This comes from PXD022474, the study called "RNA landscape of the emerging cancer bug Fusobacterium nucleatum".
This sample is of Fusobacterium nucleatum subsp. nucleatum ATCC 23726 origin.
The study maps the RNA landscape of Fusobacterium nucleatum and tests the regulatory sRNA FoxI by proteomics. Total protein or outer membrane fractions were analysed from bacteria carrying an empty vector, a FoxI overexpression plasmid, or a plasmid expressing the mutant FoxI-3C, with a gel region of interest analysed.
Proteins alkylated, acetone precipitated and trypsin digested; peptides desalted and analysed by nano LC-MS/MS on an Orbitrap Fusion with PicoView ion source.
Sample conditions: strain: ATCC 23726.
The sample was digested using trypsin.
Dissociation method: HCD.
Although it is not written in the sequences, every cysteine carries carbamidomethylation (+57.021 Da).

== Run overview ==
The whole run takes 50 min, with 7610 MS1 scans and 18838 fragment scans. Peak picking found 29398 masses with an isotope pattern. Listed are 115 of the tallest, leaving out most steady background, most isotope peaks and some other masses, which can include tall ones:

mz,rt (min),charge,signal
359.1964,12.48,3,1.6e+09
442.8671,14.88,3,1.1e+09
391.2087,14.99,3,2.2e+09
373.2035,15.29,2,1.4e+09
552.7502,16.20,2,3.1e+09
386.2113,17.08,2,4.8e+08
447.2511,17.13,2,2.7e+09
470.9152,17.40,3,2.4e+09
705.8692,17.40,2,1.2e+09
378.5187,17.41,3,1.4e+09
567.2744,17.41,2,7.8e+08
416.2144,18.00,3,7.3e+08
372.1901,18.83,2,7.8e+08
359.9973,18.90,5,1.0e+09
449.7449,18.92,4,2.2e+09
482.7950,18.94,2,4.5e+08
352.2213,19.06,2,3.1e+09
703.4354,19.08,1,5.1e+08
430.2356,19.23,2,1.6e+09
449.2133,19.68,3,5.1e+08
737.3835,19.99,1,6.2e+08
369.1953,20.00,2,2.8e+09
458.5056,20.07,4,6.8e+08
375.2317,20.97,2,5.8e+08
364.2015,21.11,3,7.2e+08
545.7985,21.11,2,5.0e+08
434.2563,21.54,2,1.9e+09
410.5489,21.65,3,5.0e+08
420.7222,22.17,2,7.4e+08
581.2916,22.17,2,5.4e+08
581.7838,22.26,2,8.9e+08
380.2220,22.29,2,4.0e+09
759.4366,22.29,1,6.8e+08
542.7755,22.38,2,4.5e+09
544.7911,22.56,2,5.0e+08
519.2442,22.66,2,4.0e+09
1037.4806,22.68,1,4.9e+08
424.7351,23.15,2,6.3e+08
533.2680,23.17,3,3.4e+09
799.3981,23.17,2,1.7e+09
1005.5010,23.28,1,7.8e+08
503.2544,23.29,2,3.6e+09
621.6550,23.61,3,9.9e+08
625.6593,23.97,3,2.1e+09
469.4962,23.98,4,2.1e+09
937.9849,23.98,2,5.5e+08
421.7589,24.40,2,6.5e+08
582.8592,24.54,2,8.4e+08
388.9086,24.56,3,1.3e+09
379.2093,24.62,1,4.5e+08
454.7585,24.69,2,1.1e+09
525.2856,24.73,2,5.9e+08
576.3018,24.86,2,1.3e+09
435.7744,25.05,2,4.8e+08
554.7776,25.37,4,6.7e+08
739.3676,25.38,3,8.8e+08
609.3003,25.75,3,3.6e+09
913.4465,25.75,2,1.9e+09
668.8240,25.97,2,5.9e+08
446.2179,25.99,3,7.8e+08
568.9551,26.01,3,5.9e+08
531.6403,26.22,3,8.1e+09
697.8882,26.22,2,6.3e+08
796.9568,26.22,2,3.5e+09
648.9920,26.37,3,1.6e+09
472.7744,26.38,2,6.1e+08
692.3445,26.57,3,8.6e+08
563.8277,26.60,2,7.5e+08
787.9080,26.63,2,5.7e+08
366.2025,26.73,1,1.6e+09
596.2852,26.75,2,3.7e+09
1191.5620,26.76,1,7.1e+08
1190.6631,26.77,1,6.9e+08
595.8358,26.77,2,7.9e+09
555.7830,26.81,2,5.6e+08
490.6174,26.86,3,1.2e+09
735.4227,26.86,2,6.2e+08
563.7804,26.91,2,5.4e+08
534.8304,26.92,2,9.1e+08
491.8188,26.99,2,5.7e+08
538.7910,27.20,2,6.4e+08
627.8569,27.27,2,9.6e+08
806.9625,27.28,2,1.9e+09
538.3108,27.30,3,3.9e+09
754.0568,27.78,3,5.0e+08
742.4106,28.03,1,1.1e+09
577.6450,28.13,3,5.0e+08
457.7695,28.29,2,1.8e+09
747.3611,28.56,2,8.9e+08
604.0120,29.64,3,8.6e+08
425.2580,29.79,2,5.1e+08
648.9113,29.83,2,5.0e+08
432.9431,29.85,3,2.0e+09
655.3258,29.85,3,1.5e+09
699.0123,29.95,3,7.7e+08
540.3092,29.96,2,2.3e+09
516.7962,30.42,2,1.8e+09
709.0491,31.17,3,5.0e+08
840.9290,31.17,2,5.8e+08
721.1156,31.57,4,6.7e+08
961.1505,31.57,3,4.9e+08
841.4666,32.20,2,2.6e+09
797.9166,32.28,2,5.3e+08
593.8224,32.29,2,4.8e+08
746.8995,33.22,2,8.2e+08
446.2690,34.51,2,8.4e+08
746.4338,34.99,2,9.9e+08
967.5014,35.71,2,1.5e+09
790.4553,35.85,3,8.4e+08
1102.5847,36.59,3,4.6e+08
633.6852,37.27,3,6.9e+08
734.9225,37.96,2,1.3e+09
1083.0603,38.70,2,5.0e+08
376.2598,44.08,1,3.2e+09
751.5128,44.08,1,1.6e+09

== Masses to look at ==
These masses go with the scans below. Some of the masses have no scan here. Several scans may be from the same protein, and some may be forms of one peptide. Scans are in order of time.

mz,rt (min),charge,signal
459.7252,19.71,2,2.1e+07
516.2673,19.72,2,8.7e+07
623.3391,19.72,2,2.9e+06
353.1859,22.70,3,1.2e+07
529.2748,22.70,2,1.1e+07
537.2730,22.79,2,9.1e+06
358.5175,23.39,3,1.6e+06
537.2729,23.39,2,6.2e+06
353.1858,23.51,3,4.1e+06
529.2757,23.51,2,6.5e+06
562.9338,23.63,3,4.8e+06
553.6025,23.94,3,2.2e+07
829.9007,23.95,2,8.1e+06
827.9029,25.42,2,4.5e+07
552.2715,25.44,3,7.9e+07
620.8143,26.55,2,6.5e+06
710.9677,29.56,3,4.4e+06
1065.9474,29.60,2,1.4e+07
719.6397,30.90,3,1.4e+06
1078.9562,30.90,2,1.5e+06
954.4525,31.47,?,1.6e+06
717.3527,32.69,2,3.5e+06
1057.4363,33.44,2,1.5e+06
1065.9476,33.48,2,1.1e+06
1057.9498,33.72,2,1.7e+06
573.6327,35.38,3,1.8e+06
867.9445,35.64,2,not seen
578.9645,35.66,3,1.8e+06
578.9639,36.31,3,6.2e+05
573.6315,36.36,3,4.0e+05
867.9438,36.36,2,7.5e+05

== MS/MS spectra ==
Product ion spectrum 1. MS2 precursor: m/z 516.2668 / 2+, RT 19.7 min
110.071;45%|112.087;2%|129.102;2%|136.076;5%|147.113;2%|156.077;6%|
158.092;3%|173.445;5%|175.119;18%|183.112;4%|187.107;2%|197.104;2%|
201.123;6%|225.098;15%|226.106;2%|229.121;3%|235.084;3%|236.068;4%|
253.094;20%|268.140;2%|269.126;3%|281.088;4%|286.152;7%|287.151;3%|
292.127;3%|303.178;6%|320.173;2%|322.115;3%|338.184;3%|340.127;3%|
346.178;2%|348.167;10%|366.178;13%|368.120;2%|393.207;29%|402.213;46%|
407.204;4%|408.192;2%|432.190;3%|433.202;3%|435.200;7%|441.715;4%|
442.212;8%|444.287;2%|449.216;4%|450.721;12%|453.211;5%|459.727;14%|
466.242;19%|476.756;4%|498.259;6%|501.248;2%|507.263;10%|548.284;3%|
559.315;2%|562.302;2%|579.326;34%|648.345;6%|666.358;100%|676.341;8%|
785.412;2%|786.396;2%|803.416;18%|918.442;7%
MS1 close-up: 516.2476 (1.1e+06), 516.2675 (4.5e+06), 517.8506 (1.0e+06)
Sequence: LDHSLYQR
Confidence: high
Explained peaks: 110.071 immonium H; 112.087 immonium R-NH3; 136.076 immonium Y; 158.092 y1-NH3+; 175.119 y1+; 197.104 int HS-CO; 201.123 a2+; 225.098 int HS; 229.121 b2+; 253.094 int DH; 286.152 y2-NH3+; 292.127 int YQ; 303.178 y2+; 322.115 int DHS-H2O; 338.184 a3+; 340.127 int DHS; 348.167 b3-H2O+; 366.178 b3+; 393.207 y6-H2O++; 402.213 y6++; 435.200 b4-H2O+; 449.216 y3-NH3+; 450.721 y7-H2O++; 453.211 b4+; 459.727 y7++; 466.242 y3+; 501.248 int HSLY; 507.263 precursor-H2O++; 548.284 b5-H2O+; 562.302 y4-NH3+; 579.326 y4+; 648.345 y5-H2O+; 666.358 y5+; 785.412 y6-H2O+; 786.396 y6-NH3+; 803.416 y6+; 918.442 y7+

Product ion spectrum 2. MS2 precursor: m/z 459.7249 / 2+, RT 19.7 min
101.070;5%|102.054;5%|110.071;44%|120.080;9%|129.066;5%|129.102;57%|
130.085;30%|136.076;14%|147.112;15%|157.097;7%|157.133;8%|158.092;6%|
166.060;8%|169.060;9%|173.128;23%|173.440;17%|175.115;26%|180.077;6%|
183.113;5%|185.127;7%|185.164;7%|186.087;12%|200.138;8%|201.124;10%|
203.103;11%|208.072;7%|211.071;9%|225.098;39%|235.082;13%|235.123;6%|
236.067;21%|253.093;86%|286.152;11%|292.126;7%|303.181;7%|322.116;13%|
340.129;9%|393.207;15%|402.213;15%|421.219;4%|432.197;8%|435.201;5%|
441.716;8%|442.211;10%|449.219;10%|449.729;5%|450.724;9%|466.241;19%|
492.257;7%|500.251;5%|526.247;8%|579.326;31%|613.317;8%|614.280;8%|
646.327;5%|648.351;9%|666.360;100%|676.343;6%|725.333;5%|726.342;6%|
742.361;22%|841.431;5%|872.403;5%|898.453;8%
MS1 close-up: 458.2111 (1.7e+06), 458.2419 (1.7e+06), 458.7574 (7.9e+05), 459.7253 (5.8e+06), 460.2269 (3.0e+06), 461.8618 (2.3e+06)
Against scan 1, this peptide measures about 113.08 Da lighter. The two peak together, so the shorter may have broken off the longer in the ion source. Recurring here: scan 1's y2+, y3+, y4+, y5+ and y6++. Moved by the same mass: scan 1's b3+ to 253.093 (b2+ here), b4+ to 340.129 (b3+ here).
Sequence: DHSLYQR
Confidence: high
Explained peaks: 101.070 immonium Q; 110.071 immonium H; 136.076 immonium Y; 158.092 y1-NH3+; 173.128 int SL-CO; 183.113 int SL-H2O; 201.124 int SL; 225.098 a2+; 235.082 b2-H2O+; 253.093 b2+; 286.152 y2-NH3+; 303.181 y2+; 322.116 b3-H2O+; 340.129 b3+; 393.207 y6-H2O++; 402.213 y6++; 435.201 b4-H2O+; 449.219 y3-NH3+; 450.724 precursor-H2O++; 466.241 y3+; 579.326 y4+; 648.351 y5-H2O+; 666.360 y5+

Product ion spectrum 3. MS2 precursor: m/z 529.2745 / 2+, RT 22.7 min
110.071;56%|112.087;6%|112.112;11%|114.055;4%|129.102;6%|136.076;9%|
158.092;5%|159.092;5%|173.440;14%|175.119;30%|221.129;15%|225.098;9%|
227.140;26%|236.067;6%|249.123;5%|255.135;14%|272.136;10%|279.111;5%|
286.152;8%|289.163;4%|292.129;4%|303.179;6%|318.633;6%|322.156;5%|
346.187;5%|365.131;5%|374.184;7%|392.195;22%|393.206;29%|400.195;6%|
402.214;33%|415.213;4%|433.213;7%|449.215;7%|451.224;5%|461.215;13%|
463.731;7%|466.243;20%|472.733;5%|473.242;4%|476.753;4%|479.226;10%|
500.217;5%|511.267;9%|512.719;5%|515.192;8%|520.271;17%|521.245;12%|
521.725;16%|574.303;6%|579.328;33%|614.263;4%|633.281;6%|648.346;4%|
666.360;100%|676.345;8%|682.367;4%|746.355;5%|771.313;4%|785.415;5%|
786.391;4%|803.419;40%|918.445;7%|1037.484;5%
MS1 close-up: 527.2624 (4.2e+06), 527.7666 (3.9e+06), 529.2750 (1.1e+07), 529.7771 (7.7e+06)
Compared with scan 1, this peptide measures about 26.02 Da heavier. Shared peaks include scan 1's y1+, y2+, y3+, y4+, y5+, y6+, y6++ and y7+. Shifted by that mass: that scan's b2+ to 255.135, b3+ to 392.195, b4+ to 479.226.
Sequence: [+26.0157]-LDHSLYQR
Confidence: fairly high
Explained peaks: 110.071 immonium H; 112.087 immonium R-NH3; 112.112 a1+; 136.076 immonium Y; 158.092 y1-NH3+; 175.119 y1+; 225.098 int HS; 227.140 a2+; 255.135 b2+; 286.152 y2-NH3+; 292.129 int YQ; 303.179 y2+; 374.184 b3-H2O+; 392.195 b3+; 393.206 y6-H2O++; 402.214 y6++; 433.213 b7-H2O++; 449.215 y3-NH3+; 461.215 b4-H2O+; 466.243 y3+; 479.226 b4+; 520.271 precursor-H2O++; 574.303 b5-H2O+; 579.328 y4+; 648.346 y5-H2O+; 666.360 y5+; 785.415 y6-H2O+; 786.391 y6-NH3+; 803.419 y6+; 918.445 y7+

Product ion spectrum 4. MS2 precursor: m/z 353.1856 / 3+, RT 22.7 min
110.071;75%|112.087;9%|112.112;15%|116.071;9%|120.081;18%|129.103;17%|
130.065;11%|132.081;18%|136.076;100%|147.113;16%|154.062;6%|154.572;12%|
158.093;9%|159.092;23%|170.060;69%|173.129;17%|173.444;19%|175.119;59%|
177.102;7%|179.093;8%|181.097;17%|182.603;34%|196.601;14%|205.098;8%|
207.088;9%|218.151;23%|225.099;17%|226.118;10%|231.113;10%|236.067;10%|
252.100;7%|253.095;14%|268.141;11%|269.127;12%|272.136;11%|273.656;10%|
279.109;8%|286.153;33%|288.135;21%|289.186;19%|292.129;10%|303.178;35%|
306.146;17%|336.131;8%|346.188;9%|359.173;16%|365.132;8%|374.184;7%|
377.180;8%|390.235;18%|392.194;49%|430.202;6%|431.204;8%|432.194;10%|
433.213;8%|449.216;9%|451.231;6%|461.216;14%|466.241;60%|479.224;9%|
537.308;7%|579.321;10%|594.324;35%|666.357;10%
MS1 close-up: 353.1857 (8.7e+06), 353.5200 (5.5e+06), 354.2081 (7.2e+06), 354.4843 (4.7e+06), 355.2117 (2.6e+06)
The same neutral mass as scan 3, in a different charge state and at about the same time. The peaks in common include that scan's b3+, b4+, y1+, y2+, y3+, y4+ and y5+.
Sequence: [+26.0157]-LDHSLYQR
Confidence: medium
Explained peaks: 110.071 immonium H; 112.087 immonium R-NH3; 112.112 a1+; 136.076 immonium Y; 158.093 y1-NH3+; 175.119 y1+; 196.601 b3++; 207.088 int HS-H2O; 225.099 int HS; 231.113 b4-H2O++; 253.095 int DH; 286.153 y2-NH3+; 292.129 int YQ; 303.178 y2+; 374.184 b3-H2O+; 392.194 b3+; 433.213 b7-H2O++; 449.216 y3-NH3+; 451.231 a4+; 461.216 b4-H2O+; 466.241 y3+; 479.224 b4+; 579.321 y4+; 666.357 y5+

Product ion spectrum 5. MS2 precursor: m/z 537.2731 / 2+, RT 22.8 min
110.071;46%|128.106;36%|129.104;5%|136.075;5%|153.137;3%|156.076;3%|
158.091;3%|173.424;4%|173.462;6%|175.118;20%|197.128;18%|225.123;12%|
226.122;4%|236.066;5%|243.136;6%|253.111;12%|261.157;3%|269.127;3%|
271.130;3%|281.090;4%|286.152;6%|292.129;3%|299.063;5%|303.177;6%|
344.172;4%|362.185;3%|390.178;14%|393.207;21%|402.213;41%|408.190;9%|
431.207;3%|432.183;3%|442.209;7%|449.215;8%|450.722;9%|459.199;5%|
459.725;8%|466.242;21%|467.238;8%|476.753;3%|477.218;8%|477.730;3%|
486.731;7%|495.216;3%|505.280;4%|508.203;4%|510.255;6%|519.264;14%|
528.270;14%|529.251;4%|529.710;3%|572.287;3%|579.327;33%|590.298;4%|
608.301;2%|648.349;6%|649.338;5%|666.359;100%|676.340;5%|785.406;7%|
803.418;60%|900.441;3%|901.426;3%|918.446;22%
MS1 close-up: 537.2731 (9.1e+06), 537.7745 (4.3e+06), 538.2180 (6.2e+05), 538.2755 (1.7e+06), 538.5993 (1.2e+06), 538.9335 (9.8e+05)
Against scan 1, this peptide measures about 42.01 Da heavier. Recurring here: that scan's y2+, y3+, y4+, y5+, y6+, y6++, y7+ and y7++. Moved by the same mass: that scan's b2+ to 271.130, b3+ to 408.190, b4+ to 495.216.
Sequence: [+42.0106]-LDHSLYQR
Confidence: fairly high
Explained peaks: 110.071 immonium H; 128.106 a1+; 136.075 immonium Y; 158.091 y1-NH3+; 175.118 y1+; 243.136 a2+; 271.130 b2+; 286.152 y2-NH3+; 292.129 int YQ; 303.177 y2+; 390.178 b3-H2O+; 393.207 y6-H2O++; 402.213 y6++; 408.190 b3+; 449.215 y3-NH3+; 450.722 y7-H2O++; 459.725 y7++; 466.242 y3+; 495.216 b4+; 528.270 precursor-H2O++; 579.327 y4+; 590.298 b5-H2O+; 608.301 b5+; 648.349 y5-H2O+; 649.338 y5-NH3+; 666.359 y5+; 785.406 y6-H2O+; 803.418 y6+; 900.441 y7-H2O+; 901.426 y7-NH3+; 918.446 y7+

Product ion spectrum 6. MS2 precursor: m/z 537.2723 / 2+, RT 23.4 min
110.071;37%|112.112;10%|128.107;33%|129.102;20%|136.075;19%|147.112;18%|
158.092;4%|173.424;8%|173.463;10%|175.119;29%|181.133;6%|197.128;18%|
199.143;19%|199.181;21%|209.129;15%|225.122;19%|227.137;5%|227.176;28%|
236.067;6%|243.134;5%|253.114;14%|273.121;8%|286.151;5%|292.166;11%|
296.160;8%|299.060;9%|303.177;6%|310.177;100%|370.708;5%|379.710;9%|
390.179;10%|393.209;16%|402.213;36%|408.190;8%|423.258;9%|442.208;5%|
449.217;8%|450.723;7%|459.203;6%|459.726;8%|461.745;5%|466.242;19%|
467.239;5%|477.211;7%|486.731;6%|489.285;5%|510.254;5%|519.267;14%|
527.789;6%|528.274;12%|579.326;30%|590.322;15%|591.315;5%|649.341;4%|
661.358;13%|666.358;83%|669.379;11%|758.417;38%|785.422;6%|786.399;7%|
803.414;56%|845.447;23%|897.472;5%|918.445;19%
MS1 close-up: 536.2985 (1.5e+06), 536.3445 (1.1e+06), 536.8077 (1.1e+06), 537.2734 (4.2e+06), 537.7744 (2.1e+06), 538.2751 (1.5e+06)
Same precursor as scan 5. Recurring here: that scan's y2+, y3+, y4+, y5+, y6+, y6++, y7+ and y7++.
Sequence: [+42.0106]-LDHSLYQR
Confidence: fairly high
Explained peaks: 110.071 immonium H; 128.107 a1+; 136.075 immonium Y; 158.092 y1-NH3+; 175.119 y1+; 243.134 a2+; 286.151 y2-NH3+; 303.177 y2+; 390.179 b3-H2O+; 393.209 y6-H2O++; 402.213 y6++; 408.190 b3+; 449.217 y3-NH3+; 450.723 y7-H2O++; 459.726 y7++; 466.242 y3+; 477.211 b4-H2O+; 528.274 precursor-H2O++; 579.326 y4+; 666.358 y5+; 803.414 y6+; 918.445 y7+

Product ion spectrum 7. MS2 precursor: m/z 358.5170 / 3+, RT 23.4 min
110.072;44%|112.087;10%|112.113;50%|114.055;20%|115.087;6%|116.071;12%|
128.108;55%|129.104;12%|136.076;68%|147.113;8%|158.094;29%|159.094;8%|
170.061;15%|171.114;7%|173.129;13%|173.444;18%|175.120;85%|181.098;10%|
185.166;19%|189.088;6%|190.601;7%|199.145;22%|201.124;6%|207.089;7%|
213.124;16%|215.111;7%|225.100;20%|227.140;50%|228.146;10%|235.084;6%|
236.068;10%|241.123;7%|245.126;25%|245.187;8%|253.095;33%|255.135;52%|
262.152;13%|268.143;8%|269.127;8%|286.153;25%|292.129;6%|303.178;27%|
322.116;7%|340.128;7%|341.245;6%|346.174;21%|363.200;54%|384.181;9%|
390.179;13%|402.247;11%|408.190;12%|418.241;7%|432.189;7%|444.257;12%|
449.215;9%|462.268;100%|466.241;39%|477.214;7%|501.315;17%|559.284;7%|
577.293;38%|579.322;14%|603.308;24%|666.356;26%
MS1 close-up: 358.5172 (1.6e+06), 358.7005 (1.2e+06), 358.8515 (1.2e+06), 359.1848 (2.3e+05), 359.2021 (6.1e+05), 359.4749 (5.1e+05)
Same neutral mass as scan 6, at another charge and at about the same time. Recurring here: scan 6's b3+, y1+, y2+, y3+, y4+ and y5+.
Sequence: [+42.0106]-LDHSLYQR
Confidence: medium
Explained peaks: 110.072 immonium H; 112.087 immonium R-NH3; 128.108 a1+; 136.076 immonium Y; 158.094 y1-NH3+; 175.120 y1+; 286.153 y2-NH3+; 303.178 y2+; 322.116 int DHS-H2O; 340.128 int DHS; 390.179 b3-H2O+; 408.190 b3+; 449.215 y3-NH3+; 466.241 y3+; 477.214 b4-H2O+; 579.322 y4+; 666.356 y5+

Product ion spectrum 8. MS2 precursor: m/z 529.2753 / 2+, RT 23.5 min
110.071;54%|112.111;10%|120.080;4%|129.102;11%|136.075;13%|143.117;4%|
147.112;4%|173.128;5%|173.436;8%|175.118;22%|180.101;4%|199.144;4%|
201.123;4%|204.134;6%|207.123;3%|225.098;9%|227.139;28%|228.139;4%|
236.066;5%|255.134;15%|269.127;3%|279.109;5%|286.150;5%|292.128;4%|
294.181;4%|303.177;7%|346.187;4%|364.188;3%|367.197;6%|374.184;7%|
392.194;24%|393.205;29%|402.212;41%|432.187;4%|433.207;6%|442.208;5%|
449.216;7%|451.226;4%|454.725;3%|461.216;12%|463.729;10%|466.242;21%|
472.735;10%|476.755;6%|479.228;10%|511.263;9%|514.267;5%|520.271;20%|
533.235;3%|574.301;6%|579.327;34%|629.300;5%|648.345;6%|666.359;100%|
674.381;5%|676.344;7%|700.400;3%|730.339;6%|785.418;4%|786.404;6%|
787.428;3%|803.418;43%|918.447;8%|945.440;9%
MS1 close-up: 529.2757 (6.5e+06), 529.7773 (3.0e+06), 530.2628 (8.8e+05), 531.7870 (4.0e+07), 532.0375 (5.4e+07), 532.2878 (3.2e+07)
The same precursor as scan 3. Recurring here: scan 3's y1+, y2+, y3+, y4+, y5+, y6+, y6++ and y7+.
Sequence: [+26.0157]-LDHSLYQR
Confidence: fairly high
Explained peaks: 110.071 immonium H; 112.111 a1+; 136.075 immonium Y; 173.128 int SL-CO; 175.118 y1+; 201.123 int SL; 225.098 int HS; 227.139 a2+; 255.134 b2+; 286.150 y2-NH3+; 292.128 int YQ; 303.177 y2+; 364.188 int SLY; 374.184 b3-H2O+; 392.194 b3+; 393.205 y6-H2O++; 402.212 y6++; 449.216 y3-NH3+; 461.216 b4-H2O+; 466.242 y3+; 479.228 b4+; 520.271 precursor-H2O++; 574.301 b5-H2O+; 579.327 y4+; 648.345 y5-H2O+; 666.359 y5+; 803.418 y6+; 918.447 y7+

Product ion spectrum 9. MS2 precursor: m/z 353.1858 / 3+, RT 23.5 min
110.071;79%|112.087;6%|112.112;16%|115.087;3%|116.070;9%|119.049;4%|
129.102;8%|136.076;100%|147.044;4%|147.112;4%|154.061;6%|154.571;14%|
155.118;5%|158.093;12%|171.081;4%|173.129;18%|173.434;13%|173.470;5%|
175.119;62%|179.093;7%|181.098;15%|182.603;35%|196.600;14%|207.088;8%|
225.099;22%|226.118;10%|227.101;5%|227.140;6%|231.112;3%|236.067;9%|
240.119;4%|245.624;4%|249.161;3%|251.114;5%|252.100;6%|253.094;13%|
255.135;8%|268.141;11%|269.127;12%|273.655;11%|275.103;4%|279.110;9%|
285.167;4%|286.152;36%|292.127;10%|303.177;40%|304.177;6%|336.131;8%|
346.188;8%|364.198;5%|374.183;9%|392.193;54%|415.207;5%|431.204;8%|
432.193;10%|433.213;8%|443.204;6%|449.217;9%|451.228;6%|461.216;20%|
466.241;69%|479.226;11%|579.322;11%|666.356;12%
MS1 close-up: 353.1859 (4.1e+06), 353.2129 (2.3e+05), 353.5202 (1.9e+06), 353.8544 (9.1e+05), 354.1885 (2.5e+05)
The same neutral mass as scan 8, at another charge and at about the same time. Shared peaks include scan 8's b2+, b3+, b4+, y1+, y2+, y3+, y4+ and y5+.
Sequence: [+26.0157]-LDHSLYQR
Confidence: fairly high
Explained peaks: 110.071 immonium H; 112.087 immonium R-NH3; 112.112 a1+; 136.076 immonium Y; 158.093 y1-NH3+; 175.119 y1+; 196.600 b3++; 207.088 int HS-H2O; 225.099 int HS; 227.140 a2+; 231.112 b4-H2O++; 240.119 b4++; 253.094 int DH; 255.135 b2+; 285.167 y2-H2O+; 286.152 y2-NH3+; 292.127 int YQ; 303.177 y2+; 364.198 a3+; 374.183 b3-H2O+; 392.193 b3+; 433.213 b7-H2O++; 449.217 y3-NH3+; 451.228 a4+; 461.216 b4-H2O+; 466.241 y3+; 479.226 b4+; 579.322 y4+; 666.356 y5+

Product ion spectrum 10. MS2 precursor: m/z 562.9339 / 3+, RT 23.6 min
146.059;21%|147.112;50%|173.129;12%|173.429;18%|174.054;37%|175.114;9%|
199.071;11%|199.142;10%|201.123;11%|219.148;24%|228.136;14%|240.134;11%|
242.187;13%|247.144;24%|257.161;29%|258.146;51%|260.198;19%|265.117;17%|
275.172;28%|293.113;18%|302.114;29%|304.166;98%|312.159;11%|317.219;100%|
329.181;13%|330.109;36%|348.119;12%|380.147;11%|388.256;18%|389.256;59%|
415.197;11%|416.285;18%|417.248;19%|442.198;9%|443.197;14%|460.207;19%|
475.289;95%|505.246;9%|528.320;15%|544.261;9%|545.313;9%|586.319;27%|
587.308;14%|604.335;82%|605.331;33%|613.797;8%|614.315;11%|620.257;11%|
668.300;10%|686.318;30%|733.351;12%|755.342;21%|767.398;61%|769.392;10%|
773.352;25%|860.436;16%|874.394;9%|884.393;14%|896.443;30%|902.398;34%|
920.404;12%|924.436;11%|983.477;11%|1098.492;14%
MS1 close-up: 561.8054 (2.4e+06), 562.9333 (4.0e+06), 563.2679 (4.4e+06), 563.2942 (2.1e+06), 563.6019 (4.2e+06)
Sequence: EW[+31.9898]LKDSEYESLQK
Confidence: fairly high
Explained peaks: 147.112 y1+; 173.129 int SL-CO; 201.123 int SL; 242.187 int LK; 257.161 y2-H2O+; 258.146 y2-NH3+; 265.117 int EY-CO; 275.172 y2+; 293.113 int EY; 329.181 int SLQ; 330.109 b2-H2O+; 348.119 b2+; 380.147 int SEY; 388.256 y3+; 443.197 b3-H2O+; 460.207 int KDSE; 475.289 y4+; 586.319 y5-H2O+; 587.308 y5-NH3+; 604.335 y5+; 613.797 y10++; 686.318 b5-H2O+; 767.398 y6+; 773.352 b6-H2O+; 896.443 y7+; 902.398 b7-H2O+; 920.404 b7+; 983.477 y8+; 1098.492 y9+

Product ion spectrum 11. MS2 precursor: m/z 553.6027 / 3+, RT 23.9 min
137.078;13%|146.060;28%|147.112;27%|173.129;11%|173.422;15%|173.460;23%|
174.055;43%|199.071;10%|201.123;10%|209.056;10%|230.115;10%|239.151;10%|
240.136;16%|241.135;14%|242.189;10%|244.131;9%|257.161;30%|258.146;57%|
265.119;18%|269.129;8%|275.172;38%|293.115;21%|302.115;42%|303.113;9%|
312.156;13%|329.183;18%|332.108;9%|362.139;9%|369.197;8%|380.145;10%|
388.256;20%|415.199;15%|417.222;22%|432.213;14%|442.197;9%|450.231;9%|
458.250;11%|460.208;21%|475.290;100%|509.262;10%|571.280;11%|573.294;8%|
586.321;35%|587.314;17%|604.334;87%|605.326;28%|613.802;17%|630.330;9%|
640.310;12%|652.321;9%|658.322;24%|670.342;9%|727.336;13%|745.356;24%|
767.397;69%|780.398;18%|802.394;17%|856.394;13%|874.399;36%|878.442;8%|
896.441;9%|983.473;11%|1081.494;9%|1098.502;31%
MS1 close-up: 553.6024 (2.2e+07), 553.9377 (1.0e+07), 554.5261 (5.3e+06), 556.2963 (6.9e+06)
Against scan 10, this peptide measures about 27.99 Da lighter. Recurring here: scan 10's y3+, y4+, y5+, y6+, y7+, y8+, y9+ and y10++.
Sequence: EW[+3.9949]LKDSEYESLQK
Confidence: fairly high
Explained peaks: 147.112 y1+; 173.129 int SL-CO; 201.123 int SL; 242.189 int LK; 244.131 int KD; 257.161 y2-H2O+; 258.146 y2-NH3+; 265.119 int EY-CO; 275.172 y2+; 293.115 int EY; 302.115 b2-H2O+; 329.183 int SLQ; 332.108 int DSE; 362.139 int SEY-H2O; 380.145 int SEY; 388.256 y3+; 415.199 b3-H2O+; 460.208 int KDSE; 475.290 y4+; 586.321 y5-H2O+; 604.334 y5+; 613.802 y10++; 658.322 b5-H2O+; 670.342 y11++; 745.356 b6-H2O+; 767.397 y6+; 874.399 b7-H2O+; 896.441 y7+; 983.473 y8+; 1098.502 y9+

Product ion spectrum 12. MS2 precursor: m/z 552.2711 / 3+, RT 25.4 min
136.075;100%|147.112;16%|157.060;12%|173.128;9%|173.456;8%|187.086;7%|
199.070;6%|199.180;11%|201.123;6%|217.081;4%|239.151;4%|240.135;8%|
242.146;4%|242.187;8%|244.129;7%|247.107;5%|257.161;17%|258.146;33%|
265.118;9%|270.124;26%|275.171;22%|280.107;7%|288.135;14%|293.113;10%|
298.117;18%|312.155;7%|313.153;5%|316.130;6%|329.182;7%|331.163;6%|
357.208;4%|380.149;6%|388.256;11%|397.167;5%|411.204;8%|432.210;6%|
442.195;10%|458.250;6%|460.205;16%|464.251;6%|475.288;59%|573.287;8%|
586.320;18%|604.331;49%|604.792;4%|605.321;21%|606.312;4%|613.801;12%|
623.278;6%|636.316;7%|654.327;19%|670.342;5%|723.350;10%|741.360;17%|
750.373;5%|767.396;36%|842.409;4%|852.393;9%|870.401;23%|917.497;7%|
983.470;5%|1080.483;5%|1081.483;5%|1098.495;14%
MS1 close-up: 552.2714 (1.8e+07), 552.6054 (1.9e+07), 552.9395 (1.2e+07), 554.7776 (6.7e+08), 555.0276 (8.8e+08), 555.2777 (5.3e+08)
Relative to scan 11, the neutral mass is about 3.99 Da lighter. The peaks in common include scan 11's y3+, y4+, y5+, y6+, y8+, y9+, y10++ and y11++.
Sequence: EWLKDSEYESLQK
Confidence: high
Explained peaks: 136.075 immonium Y; 147.112 y1+; 173.128 int SL-CO; 199.070 int SE-H2O; 201.123 int SL; 217.081 int SE; 242.187 int LK; 244.129 int KD; 257.161 y2-H2O+; 258.146 y2-NH3+; 265.118 int EY-CO; 275.171 y2+; 288.135 a2+; 293.113 int EY; 298.117 b2-H2O+; 313.153 int KDS-H2O; 316.130 b2+; 329.182 int SLQ; 331.163 int KDS; 388.256 y3+; 411.204 b3-H2O+; 460.205 int KDSE; 475.288 y4+; 586.320 y5-H2O+; 604.331 y5+; 604.792 y10-H2O++; 613.801 y10++; 654.327 b5-H2O+; 670.342 y11++; 741.360 b6-H2O+; 750.373 y6-NH3+; 767.396 y6+; 870.401 b7-H2O+; 983.470 y8+; 1080.483 y9-H2O+; 1081.483 y9-H2O+ M+1; 1098.495 y9+

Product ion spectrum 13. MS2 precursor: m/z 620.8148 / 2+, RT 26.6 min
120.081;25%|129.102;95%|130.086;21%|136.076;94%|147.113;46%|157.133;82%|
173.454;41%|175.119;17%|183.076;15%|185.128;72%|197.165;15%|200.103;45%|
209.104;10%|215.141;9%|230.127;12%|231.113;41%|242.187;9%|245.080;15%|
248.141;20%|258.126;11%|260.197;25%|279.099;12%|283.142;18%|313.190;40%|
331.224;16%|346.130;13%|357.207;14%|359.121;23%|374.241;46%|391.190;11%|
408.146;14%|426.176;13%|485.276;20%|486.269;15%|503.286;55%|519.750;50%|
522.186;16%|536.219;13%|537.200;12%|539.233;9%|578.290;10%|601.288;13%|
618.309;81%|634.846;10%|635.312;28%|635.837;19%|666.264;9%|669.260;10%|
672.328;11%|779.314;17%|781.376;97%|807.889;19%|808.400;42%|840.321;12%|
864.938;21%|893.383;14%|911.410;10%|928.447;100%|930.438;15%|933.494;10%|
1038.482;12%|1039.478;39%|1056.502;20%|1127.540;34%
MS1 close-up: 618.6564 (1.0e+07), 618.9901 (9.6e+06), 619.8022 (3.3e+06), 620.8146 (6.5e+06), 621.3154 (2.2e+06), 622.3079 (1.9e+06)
Sequence: IAQFYDENLK
Confidence: high
Explained peaks: 120.081 immonium F; 129.102 y1-H2O+; 130.086 y1-NH3+; 136.076 immonium Y; 147.113 y1+; 157.133 a2+; 185.128 b2+; 200.103 int AQ; 242.187 y2-H2O+; 260.197 y2+; 279.099 int YD; 313.190 b3+; 359.121 int DEN; 374.241 y3+; 391.190 y6++; 485.276 y4-H2O+; 503.286 y4+; 519.750 y8-H2O++; 522.186 int YDEN; 601.288 y5-NH3+; 618.309 y5+; 781.376 y6+; 911.410 y7-NH3+; 928.447 y7+; 1038.482 y8-H2O+; 1039.478 y8-NH3+; 1056.502 y8+; 1127.540 y9+

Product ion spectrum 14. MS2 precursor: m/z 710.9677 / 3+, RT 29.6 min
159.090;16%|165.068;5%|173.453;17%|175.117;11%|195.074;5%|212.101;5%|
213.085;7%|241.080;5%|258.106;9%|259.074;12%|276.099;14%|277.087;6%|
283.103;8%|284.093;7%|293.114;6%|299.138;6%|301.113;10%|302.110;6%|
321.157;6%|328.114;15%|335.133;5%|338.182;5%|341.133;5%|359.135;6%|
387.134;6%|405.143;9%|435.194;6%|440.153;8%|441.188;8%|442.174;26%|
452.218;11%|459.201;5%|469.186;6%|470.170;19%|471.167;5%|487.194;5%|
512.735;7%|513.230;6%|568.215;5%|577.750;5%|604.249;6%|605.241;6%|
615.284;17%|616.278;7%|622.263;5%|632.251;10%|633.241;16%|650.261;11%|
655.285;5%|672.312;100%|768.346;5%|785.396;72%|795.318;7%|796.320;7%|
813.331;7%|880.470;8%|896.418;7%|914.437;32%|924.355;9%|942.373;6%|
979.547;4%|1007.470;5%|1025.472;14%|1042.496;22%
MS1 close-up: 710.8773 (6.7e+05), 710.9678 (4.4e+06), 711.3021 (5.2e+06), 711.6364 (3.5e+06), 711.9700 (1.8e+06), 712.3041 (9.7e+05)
Sequence: QGDWYYEM[+15.9949]QELGYNYR
Confidence: high
Explained peaks: 159.090 immonium W; 175.117 y1+; 259.074 int EM[+15.9949]-H2O; 276.099 int M[+15.9949]Q; 277.087 int EM[+15.9949]; 283.103 b3-H2O+; 284.093 b3-NH3+; 293.114 int YE; 301.113 b3+; 321.157 y2-NH3+; 335.133 int GYN; 338.182 y2+; 359.135 int GDW; 387.134 int EM[+15.9949]Q-H2O; 405.143 int EM[+15.9949]Q; 435.194 y3-NH3+; 452.218 y3+; 459.201 a4+; 469.186 b4-H2O+; 470.170 b4-NH3+; 487.194 b4+; 513.230 y8-NH3++; 615.284 y4+; 622.263 a5+; 632.251 b5-H2O+; 633.241 b5-NH3+; 650.261 b5+; 655.285 y5-NH3+; 672.312 y5+; 785.396 y6+; 795.318 b6-H2O+; 796.320 b6-H2O+ M+1; 813.331 b6+; 896.418 y7-H2O+; 914.437 y7+; 924.355 b7-H2O+; 942.373 b7+; 1025.472 y8-NH3+; 1042.496 y8+

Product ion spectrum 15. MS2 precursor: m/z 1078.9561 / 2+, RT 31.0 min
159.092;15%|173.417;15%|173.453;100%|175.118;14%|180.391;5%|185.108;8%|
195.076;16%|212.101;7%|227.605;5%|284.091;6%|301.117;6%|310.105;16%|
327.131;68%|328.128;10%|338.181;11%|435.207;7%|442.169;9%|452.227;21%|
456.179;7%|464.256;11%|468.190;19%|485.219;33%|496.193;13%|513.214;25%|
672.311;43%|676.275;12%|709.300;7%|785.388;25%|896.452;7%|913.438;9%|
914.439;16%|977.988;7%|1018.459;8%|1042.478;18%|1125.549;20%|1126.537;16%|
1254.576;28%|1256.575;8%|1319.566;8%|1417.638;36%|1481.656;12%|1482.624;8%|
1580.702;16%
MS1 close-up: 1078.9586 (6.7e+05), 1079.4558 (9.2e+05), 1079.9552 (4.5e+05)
Against scan 14, this peptide measures about 26.02 Da heavier. The peaks in common include that scan's y1+, y2+, y3+, y5+, y6+, y7+ and y8+. Shifted by that mass: that scan's b3+ to 327.131, b4+ to 513.214, b5+ to 676.275.
Sequence: [+26.0157]-QGDWYYEM[+15.9949]QELGYNYR
Confidence: fairly high
Explained peaks: 159.092 immonium W; 175.118 y1+; 195.076 b2-NH3+; 212.101 b2+; 310.105 b3-NH3+; 327.131 b3+; 338.181 y2+; 435.207 y3-NH3+; 452.227 y3+; 456.179 int YYE; 485.219 a4+; 513.214 b4+; 672.311 y5+; 676.275 b5+; 785.388 y6+; 914.439 y7+; 1042.478 y8+; 1254.576 y10-CH4SO+; 1417.638 y11-CH4SO+; 1481.656 y11+; 1580.702 y12-CH4SO+

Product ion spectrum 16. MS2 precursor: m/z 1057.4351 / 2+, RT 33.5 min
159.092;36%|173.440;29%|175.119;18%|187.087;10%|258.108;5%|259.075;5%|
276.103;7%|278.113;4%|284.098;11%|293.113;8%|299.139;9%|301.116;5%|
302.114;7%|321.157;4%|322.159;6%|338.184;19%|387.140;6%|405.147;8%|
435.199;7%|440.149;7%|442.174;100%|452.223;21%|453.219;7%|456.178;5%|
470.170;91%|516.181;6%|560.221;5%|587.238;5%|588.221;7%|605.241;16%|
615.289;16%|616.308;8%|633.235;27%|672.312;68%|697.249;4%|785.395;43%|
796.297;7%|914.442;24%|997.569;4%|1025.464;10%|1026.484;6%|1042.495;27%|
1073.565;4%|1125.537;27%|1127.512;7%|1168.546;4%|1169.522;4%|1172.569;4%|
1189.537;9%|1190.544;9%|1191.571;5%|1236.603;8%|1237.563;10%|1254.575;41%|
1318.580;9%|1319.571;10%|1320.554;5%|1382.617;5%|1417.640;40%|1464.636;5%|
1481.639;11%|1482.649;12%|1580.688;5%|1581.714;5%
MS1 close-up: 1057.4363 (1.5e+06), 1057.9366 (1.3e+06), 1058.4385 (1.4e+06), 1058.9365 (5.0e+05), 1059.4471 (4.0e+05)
Against scan 14, this peptide measures about 17.03 Da lighter. Shared peaks include that scan's y1+, y2+, y3+, y4+, y5+, y6+, y7+ and y8+. Shifted by that mass: that scan's b4+ to 470.170, b5+ to 633.235, b6+ to 796.297.
Sequence: [-17.0265]-QGDWYYEM[+15.9949]QELGYNYR
Confidence: high
Explained peaks: 159.092 immonium W; 175.119 y1+; 258.108 int QE; 276.103 int M[+15.9949]Q; 278.113 int YN; 293.113 int YE; 302.114 int DW; 321.157 y2-NH3+; 338.184 y2+; 405.147 int EM[+15.9949]Q; 435.199 y3-NH3+; 440.149 int YEM[+15.9949]; 442.174 a4+; 452.223 y3+; 456.178 int YYE; 470.170 b4+; 605.241 a5+; 615.289 y4+; 633.235 b5+; 672.312 y5+; 785.395 y6+; 796.297 b6+; 914.442 y7+; 1025.464 y8-NH3+; 1042.495 y8+; 1125.537 y9-CH4SO+; 1189.537 y9+; 1190.544 y9+ M+1; 1254.575 y10-CH4SO+; 1318.580 y10+; 1417.640 y11-CH4SO+; 1481.639 y11+; 1482.649 y11+ M+1

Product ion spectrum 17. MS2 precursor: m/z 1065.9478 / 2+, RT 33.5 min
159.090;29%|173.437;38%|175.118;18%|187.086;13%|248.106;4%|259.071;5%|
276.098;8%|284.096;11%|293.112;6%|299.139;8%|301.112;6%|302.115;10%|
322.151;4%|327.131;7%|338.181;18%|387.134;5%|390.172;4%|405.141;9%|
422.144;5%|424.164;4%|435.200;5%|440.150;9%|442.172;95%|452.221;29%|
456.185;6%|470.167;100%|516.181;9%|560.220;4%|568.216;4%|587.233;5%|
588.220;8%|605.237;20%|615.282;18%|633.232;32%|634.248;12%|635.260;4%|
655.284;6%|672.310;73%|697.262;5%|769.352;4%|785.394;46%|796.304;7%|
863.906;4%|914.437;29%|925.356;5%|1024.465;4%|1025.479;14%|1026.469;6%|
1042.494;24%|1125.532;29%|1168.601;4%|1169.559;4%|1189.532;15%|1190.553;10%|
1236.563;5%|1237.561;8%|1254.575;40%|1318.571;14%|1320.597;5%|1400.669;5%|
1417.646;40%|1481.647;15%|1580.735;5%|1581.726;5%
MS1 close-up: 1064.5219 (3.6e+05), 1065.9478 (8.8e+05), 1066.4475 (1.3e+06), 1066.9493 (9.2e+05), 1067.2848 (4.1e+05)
The same neutral mass as scan 14, in a different charge state, but 4 min later. The peaks in common include scan 14's y1+, y2+, y3+, y4+, y5+, y6+, y7+ and y8+.
Sequence: QGDWYYEM[+15.9949]QELGYNYR
Confidence: high
Explained peaks: 159.090 immonium W; 175.118 y1+; 248.106 int M[+15.9949]Q-CO; 276.098 int M[+15.9949]Q; 293.112 int YE; 299.139 int YY-CO; 301.112 b3+; 302.115 int DW; 327.131 int YY; 338.181 y2+; 387.134 int EM[+15.9949]Q-H2O; 405.141 int EM[+15.9949]Q; 435.200 y3-NH3+; 440.150 int YEM[+15.9949]; 452.221 y3+; 470.167 b4-NH3+; 615.282 y4+; 633.232 b5-NH3+; 655.284 y5-NH3+; 672.310 y5+; 785.394 y6+; 796.304 b6-NH3+; 914.437 y7+; 1025.479 y8-NH3+; 1042.494 y8+; 1125.532 y9-CH4SO+; 1189.532 y9+; 1254.575 y10-CH4SO+; 1318.571 y10+; 1417.646 y11-CH4SO+; 1481.647 y11+

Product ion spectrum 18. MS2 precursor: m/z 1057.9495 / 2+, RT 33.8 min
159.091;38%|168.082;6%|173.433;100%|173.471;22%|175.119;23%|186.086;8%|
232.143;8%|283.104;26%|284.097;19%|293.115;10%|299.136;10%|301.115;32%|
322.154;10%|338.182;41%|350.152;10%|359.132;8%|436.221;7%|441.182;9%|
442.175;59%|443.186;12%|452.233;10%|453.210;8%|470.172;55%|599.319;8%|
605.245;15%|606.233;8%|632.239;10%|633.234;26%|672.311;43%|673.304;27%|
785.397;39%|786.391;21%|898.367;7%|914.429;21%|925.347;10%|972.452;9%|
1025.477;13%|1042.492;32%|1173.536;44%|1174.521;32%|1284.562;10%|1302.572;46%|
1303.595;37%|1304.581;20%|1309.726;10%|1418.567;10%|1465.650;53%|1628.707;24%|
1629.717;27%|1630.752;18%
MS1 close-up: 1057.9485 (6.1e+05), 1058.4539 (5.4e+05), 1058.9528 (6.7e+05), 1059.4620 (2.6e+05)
Compared with scan 17, the neutral mass is about 16.00 Da lighter. Shared peaks include that scan's b3+, y1+, y2+, y5+, y6+, y7+ and y8+. Shifted by that mass: scan 17's y9+ to 1173.536, y10+ to 1302.572, y11+ to 1465.650.
Sequence: QGDWYYEMQELGYNYR
Confidence: high
Explained peaks: 159.091 immonium W; 175.119 y1+; 186.086 b2+; 283.104 b3-H2O+; 293.115 int YE; 301.115 b3+; 322.154 int WY-CO; 338.182 y2+; 350.152 int WY; 452.233 y3+; 470.172 b4-NH3+; 632.239 b5-H2O+; 633.234 b5-NH3+; 672.311 y5+; 785.397 y6+; 914.429 y7+; 925.347 b7-NH3+; 1025.477 y8-NH3+; 1042.492 y8+; 1173.536 y9+; 1284.562 y10-H2O+; 1302.572 y10+; 1465.650 y11+; 1628.707 y12+; 1629.717 y12+ M+1

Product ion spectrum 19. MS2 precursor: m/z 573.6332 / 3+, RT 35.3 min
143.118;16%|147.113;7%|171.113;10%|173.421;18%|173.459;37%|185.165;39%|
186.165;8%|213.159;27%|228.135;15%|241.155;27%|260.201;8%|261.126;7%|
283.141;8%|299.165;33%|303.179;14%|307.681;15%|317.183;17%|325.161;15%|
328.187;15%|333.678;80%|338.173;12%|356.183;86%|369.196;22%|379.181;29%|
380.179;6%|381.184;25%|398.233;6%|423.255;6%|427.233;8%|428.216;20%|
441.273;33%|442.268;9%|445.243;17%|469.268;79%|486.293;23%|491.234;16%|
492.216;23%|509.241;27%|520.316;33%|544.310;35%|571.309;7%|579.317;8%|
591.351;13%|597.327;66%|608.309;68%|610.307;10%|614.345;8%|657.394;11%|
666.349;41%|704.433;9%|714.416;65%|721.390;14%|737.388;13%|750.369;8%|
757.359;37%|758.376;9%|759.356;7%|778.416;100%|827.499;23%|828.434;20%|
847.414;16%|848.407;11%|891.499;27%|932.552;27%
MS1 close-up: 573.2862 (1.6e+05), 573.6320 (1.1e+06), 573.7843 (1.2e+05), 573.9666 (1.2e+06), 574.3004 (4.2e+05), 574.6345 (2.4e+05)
Sequence: [+26.0157]-ITDLQCALGIVQM[+15.9949]SK
Confidence: fairly high
Explained peaks: 143.118 int LG-CO; 147.113 y1+; 171.113 int LG; 213.159 a2+; 228.135 int VQ; 241.155 b2+; 317.183 y3-CH4SO+; 328.187 a3+; 338.173 b3-H2O+; 356.183 b3+; 381.184 y3+; 441.273 a4+; 445.243 y4-CH4SO+; 469.268 b4+; 491.234 y4-H2O+; 492.216 y4-NH3+; 509.241 y4+; 544.310 y5-CH4SO+; 579.317 b5-H2O+; 597.327 b5+; 608.309 y5+; 657.394 y6-CH4SO+; 714.416 y7-CH4SO+; 721.390 y6+; 757.359 b6+; 778.416 y7+; 827.499 y8-CH4SO+; 891.499 y8+

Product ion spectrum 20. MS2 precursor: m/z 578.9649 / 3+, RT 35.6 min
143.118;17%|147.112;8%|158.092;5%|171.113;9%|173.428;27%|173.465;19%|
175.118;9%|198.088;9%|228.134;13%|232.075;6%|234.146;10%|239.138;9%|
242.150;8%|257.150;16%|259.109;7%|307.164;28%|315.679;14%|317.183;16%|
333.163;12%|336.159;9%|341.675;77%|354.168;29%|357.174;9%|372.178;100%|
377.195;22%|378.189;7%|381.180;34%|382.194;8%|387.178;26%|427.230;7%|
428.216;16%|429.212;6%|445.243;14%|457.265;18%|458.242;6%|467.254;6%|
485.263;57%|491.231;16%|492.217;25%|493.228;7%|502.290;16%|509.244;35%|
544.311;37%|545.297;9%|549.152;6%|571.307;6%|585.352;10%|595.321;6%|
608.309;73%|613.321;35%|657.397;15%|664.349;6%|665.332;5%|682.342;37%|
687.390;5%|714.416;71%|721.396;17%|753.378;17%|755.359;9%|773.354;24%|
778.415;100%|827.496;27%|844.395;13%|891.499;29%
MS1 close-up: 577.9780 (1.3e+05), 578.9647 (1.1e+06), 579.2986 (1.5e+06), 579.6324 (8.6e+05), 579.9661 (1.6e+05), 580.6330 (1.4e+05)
Against scan 19, this peptide measures about 16.00 Da heavier. The peaks in common include that scan's y1+, y3+, y4+, y5+, y6+, y7+ and y8+. Moved by the same mass: scan 19's b2+ to 257.150, b3+ to 372.178, b4+ to 485.263, b5+ to 613.321, b6+ to 773.354.
Sequence: [+42.0106]-ITDLQCALGIVQM[+15.9949]SK
Confidence: fairly high
Explained peaks: 143.118 int LG-CO; 147.112 y1+; 171.113 int LG; 228.134 int VQ; 232.075 int CA; 234.146 y2+; 239.138 b2-H2O+; 242.150 int LQ; 257.150 b2+; 317.183 y3-CH4SO+; 354.168 b3-H2O+; 372.178 b3+; 381.180 y3+; 445.243 y4-CH4SO+; 457.265 a4+; 467.254 b4-H2O+; 485.263 b4+; 491.231 y4-H2O+; 492.217 y4-NH3+; 509.244 y4+; 544.311 y5-CH4SO+; 608.309 y5+; 613.321 b5+; 657.397 y6-CH4SO+; 714.416 y7-CH4SO+; 721.396 y6+; 773.354 b6+; 778.415 y7+; 827.496 y8-CH4SO+; 844.395 b7+; 891.499 y8+

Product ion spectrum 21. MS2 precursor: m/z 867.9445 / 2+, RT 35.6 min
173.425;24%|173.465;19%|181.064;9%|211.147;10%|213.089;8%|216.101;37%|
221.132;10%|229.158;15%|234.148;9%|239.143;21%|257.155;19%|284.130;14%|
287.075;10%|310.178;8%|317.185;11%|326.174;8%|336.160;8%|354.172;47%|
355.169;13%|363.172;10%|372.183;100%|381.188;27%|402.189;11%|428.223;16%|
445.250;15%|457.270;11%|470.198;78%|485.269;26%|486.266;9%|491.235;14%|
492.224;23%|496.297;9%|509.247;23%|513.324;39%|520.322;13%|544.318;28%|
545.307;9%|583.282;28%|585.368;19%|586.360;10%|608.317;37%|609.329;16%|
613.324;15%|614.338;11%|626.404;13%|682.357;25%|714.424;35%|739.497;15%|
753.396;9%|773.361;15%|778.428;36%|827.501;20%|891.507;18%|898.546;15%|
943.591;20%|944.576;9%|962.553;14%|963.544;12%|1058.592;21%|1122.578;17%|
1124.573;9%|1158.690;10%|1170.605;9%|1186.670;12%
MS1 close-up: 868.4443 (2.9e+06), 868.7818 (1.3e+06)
The same neutral mass as scan 20, at another charge and at about the same time. The peaks in common include that scan's b5+, b6+, y2+, y3+, y4+, y5+, y7+ and y8+.
Sequence: [+42.0106]-ITDLQCALGIVQM[+15.9949]SK
Confidence: fairly high
Explained peaks: 229.158 a2+; 234.148 y2+; 239.143 b2-H2O+; 257.155 b2+; 317.185 y3-CH4SO+; 354.172 b3-H2O+; 363.172 y3-H2O+; 372.183 b3+; 381.188 y3+; 402.189 int LQC; 445.250 y4-CH4SO+; 457.270 a4+; 485.269 b4+; 491.235 y4-H2O+; 492.224 y4-NH3+; 509.247 y4+; 544.318 y5-CH4SO+; 608.317 y5+; 613.324 b5+; 682.357 y12++; 714.424 y7-CH4SO+; 773.361 b6+; 778.428 y7+; 891.507 y8+; 898.546 y9-CH4SO+; 962.553 y9+; 1122.578 y10+

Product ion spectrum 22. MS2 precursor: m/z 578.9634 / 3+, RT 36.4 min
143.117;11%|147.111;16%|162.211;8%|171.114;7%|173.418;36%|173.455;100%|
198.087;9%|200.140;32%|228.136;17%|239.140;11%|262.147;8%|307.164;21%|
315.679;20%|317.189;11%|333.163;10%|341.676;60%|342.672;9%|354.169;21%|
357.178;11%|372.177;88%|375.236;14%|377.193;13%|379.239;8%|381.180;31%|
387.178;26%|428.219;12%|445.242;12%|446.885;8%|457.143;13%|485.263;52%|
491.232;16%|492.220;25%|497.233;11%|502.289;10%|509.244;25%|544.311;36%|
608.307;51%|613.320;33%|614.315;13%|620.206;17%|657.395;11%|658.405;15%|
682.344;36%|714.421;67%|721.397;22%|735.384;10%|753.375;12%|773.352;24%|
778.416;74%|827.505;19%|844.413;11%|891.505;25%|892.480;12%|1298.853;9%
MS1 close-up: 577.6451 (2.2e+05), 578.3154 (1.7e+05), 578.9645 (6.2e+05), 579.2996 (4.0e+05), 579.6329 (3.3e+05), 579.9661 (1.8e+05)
Same precursor as scan 20. Recurring here: scan 20's b6+, y1+, y3+, y4+, y5+, y6+, y7+ and y8+.
Sequence: [+42.0106]-ITDLQCALGIVQM[+15.9949]SK
Confidence: fairly high
Explained peaks: 143.117 int LG-CO; 147.111 y1+; 171.114 int LG; 200.140 int VQ-CO; 228.136 int VQ; 239.140 b2-H2O+; 354.169 b3-H2O+; 357.178 int DLQ; 372.177 b3+; 381.180 y3+; 445.242 y4-CH4SO+; 485.263 b4+; 491.232 y4-H2O+; 492.220 y4-NH3+; 509.244 y4+; 544.311 y5-CH4SO+; 608.307 y5+; 613.320 b5+; 657.395 y6-CH4SO+; 682.344 y12++; 714.421 y7-CH4SO+; 721.397 y6+; 773.352 b6+; 778.416 y7+; 827.505 y8-CH4SO+; 891.505 y8+

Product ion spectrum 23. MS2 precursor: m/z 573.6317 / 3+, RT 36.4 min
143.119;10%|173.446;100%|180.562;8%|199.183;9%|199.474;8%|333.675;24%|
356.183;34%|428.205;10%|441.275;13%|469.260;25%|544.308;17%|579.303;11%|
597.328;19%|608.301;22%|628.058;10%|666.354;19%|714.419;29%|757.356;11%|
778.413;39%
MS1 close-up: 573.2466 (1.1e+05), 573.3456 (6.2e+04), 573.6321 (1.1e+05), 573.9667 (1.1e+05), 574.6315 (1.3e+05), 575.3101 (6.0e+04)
Sequence: [+26.0157]-ITDLQCALGIVQM[+15.9949]SK
Confidence: low
Explained peaks: 356.183 b3+; 469.260 b4+; 544.308 y5-CH4SO+; 579.303 b5-H2O+; 597.328 b5+; 608.301 y5+; 714.419 y7-CH4SO+; 757.356 b6+; 778.413 y7+

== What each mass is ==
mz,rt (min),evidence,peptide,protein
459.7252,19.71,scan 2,DHSLYQR,pseC
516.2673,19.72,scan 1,LDHSLYQR,pseC
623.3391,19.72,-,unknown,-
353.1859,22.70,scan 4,[+26.0157]-LDHSLYQR (uncertain),"pseC, if the peptide is right"
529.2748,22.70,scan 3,[+26.0157]-LDHSLYQR,pseC
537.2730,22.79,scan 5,[+42.0106]-LDHSLYQR,pseC
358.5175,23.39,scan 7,[+42.0106]-LDHSLYQR (uncertain),"pseC, if the peptide is right"
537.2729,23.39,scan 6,[+42.0106]-LDHSLYQR,pseC
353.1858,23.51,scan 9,[+26.0157]-LDHSLYQR,pseC
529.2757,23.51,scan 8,[+26.0157]-LDHSLYQR,pseC
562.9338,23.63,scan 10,EW[+31.9898]LKDSEYESLQK,pseC
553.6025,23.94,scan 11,EW[+3.9949]LKDSEYESLQK,pseC
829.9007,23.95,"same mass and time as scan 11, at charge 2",EW[+3.9949]LKDSEYESLQK,pseC
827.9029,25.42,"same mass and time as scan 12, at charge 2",EWLKDSEYESLQK,pseC
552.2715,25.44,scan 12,EWLKDSEYESLQK,pseC
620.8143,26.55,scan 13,IAQFYDENLK,pseC
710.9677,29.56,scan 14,QGDWYYEM[+15.9949]QELGYNYR,pseC
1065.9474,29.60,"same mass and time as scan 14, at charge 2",QGDWYYEM[+15.9949]QELGYNYR,pseC
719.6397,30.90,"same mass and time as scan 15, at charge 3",[+26.0157]-QGDWYYEM[+15.9949]QELGYNYR,pseC
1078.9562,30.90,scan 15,[+26.0157]-QGDWYYEM[+15.9949]QELGYNYR,pseC
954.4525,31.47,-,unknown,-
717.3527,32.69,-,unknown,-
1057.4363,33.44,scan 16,[-17.0265]-QGDWYYEM[+15.9949]QELGYNYR,pseC
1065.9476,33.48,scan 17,QGDWYYEM[+15.9949]QELGYNYR,pseC
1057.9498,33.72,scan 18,QGDWYYEMQELGYNYR,pseC
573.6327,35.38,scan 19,[+26.0157]-ITDLQCALGIVQM[+15.9949]SK,pseC
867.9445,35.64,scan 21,[+42.0106]-ITDLQCALGIVQM[+15.9949]SK,pseC
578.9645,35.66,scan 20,[+42.0106]-ITDLQCALGIVQM[+15.9949]SK,pseC
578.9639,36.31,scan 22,[+42.0106]-ITDLQCALGIVQM[+15.9949]SK,pseC
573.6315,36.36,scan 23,[+26.0157]-ITDLQCALGIVQM[+15.9949]SK (only a guess),"pseC, if the peptide is right"
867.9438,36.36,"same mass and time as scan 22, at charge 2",[+42.0106]-ITDLQCALGIVQM[+15.9949]SK,pseC

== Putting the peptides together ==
- Scans 1, 2, 3, 5, 6, 8, 9, 10, 11, 12, 13, 14, 15, 16, 17, 18, 19, 20, 21 and 22: 6 peptides of UDP-4-keto-6-deoxy-N-acetylglucosamine 4-aminotransferase (pseC, D5RFF7). These scans cover residues 224-262, 265-274 and 289-301 of its 400 residues. Scans 4, 7 and 23 may belong here too.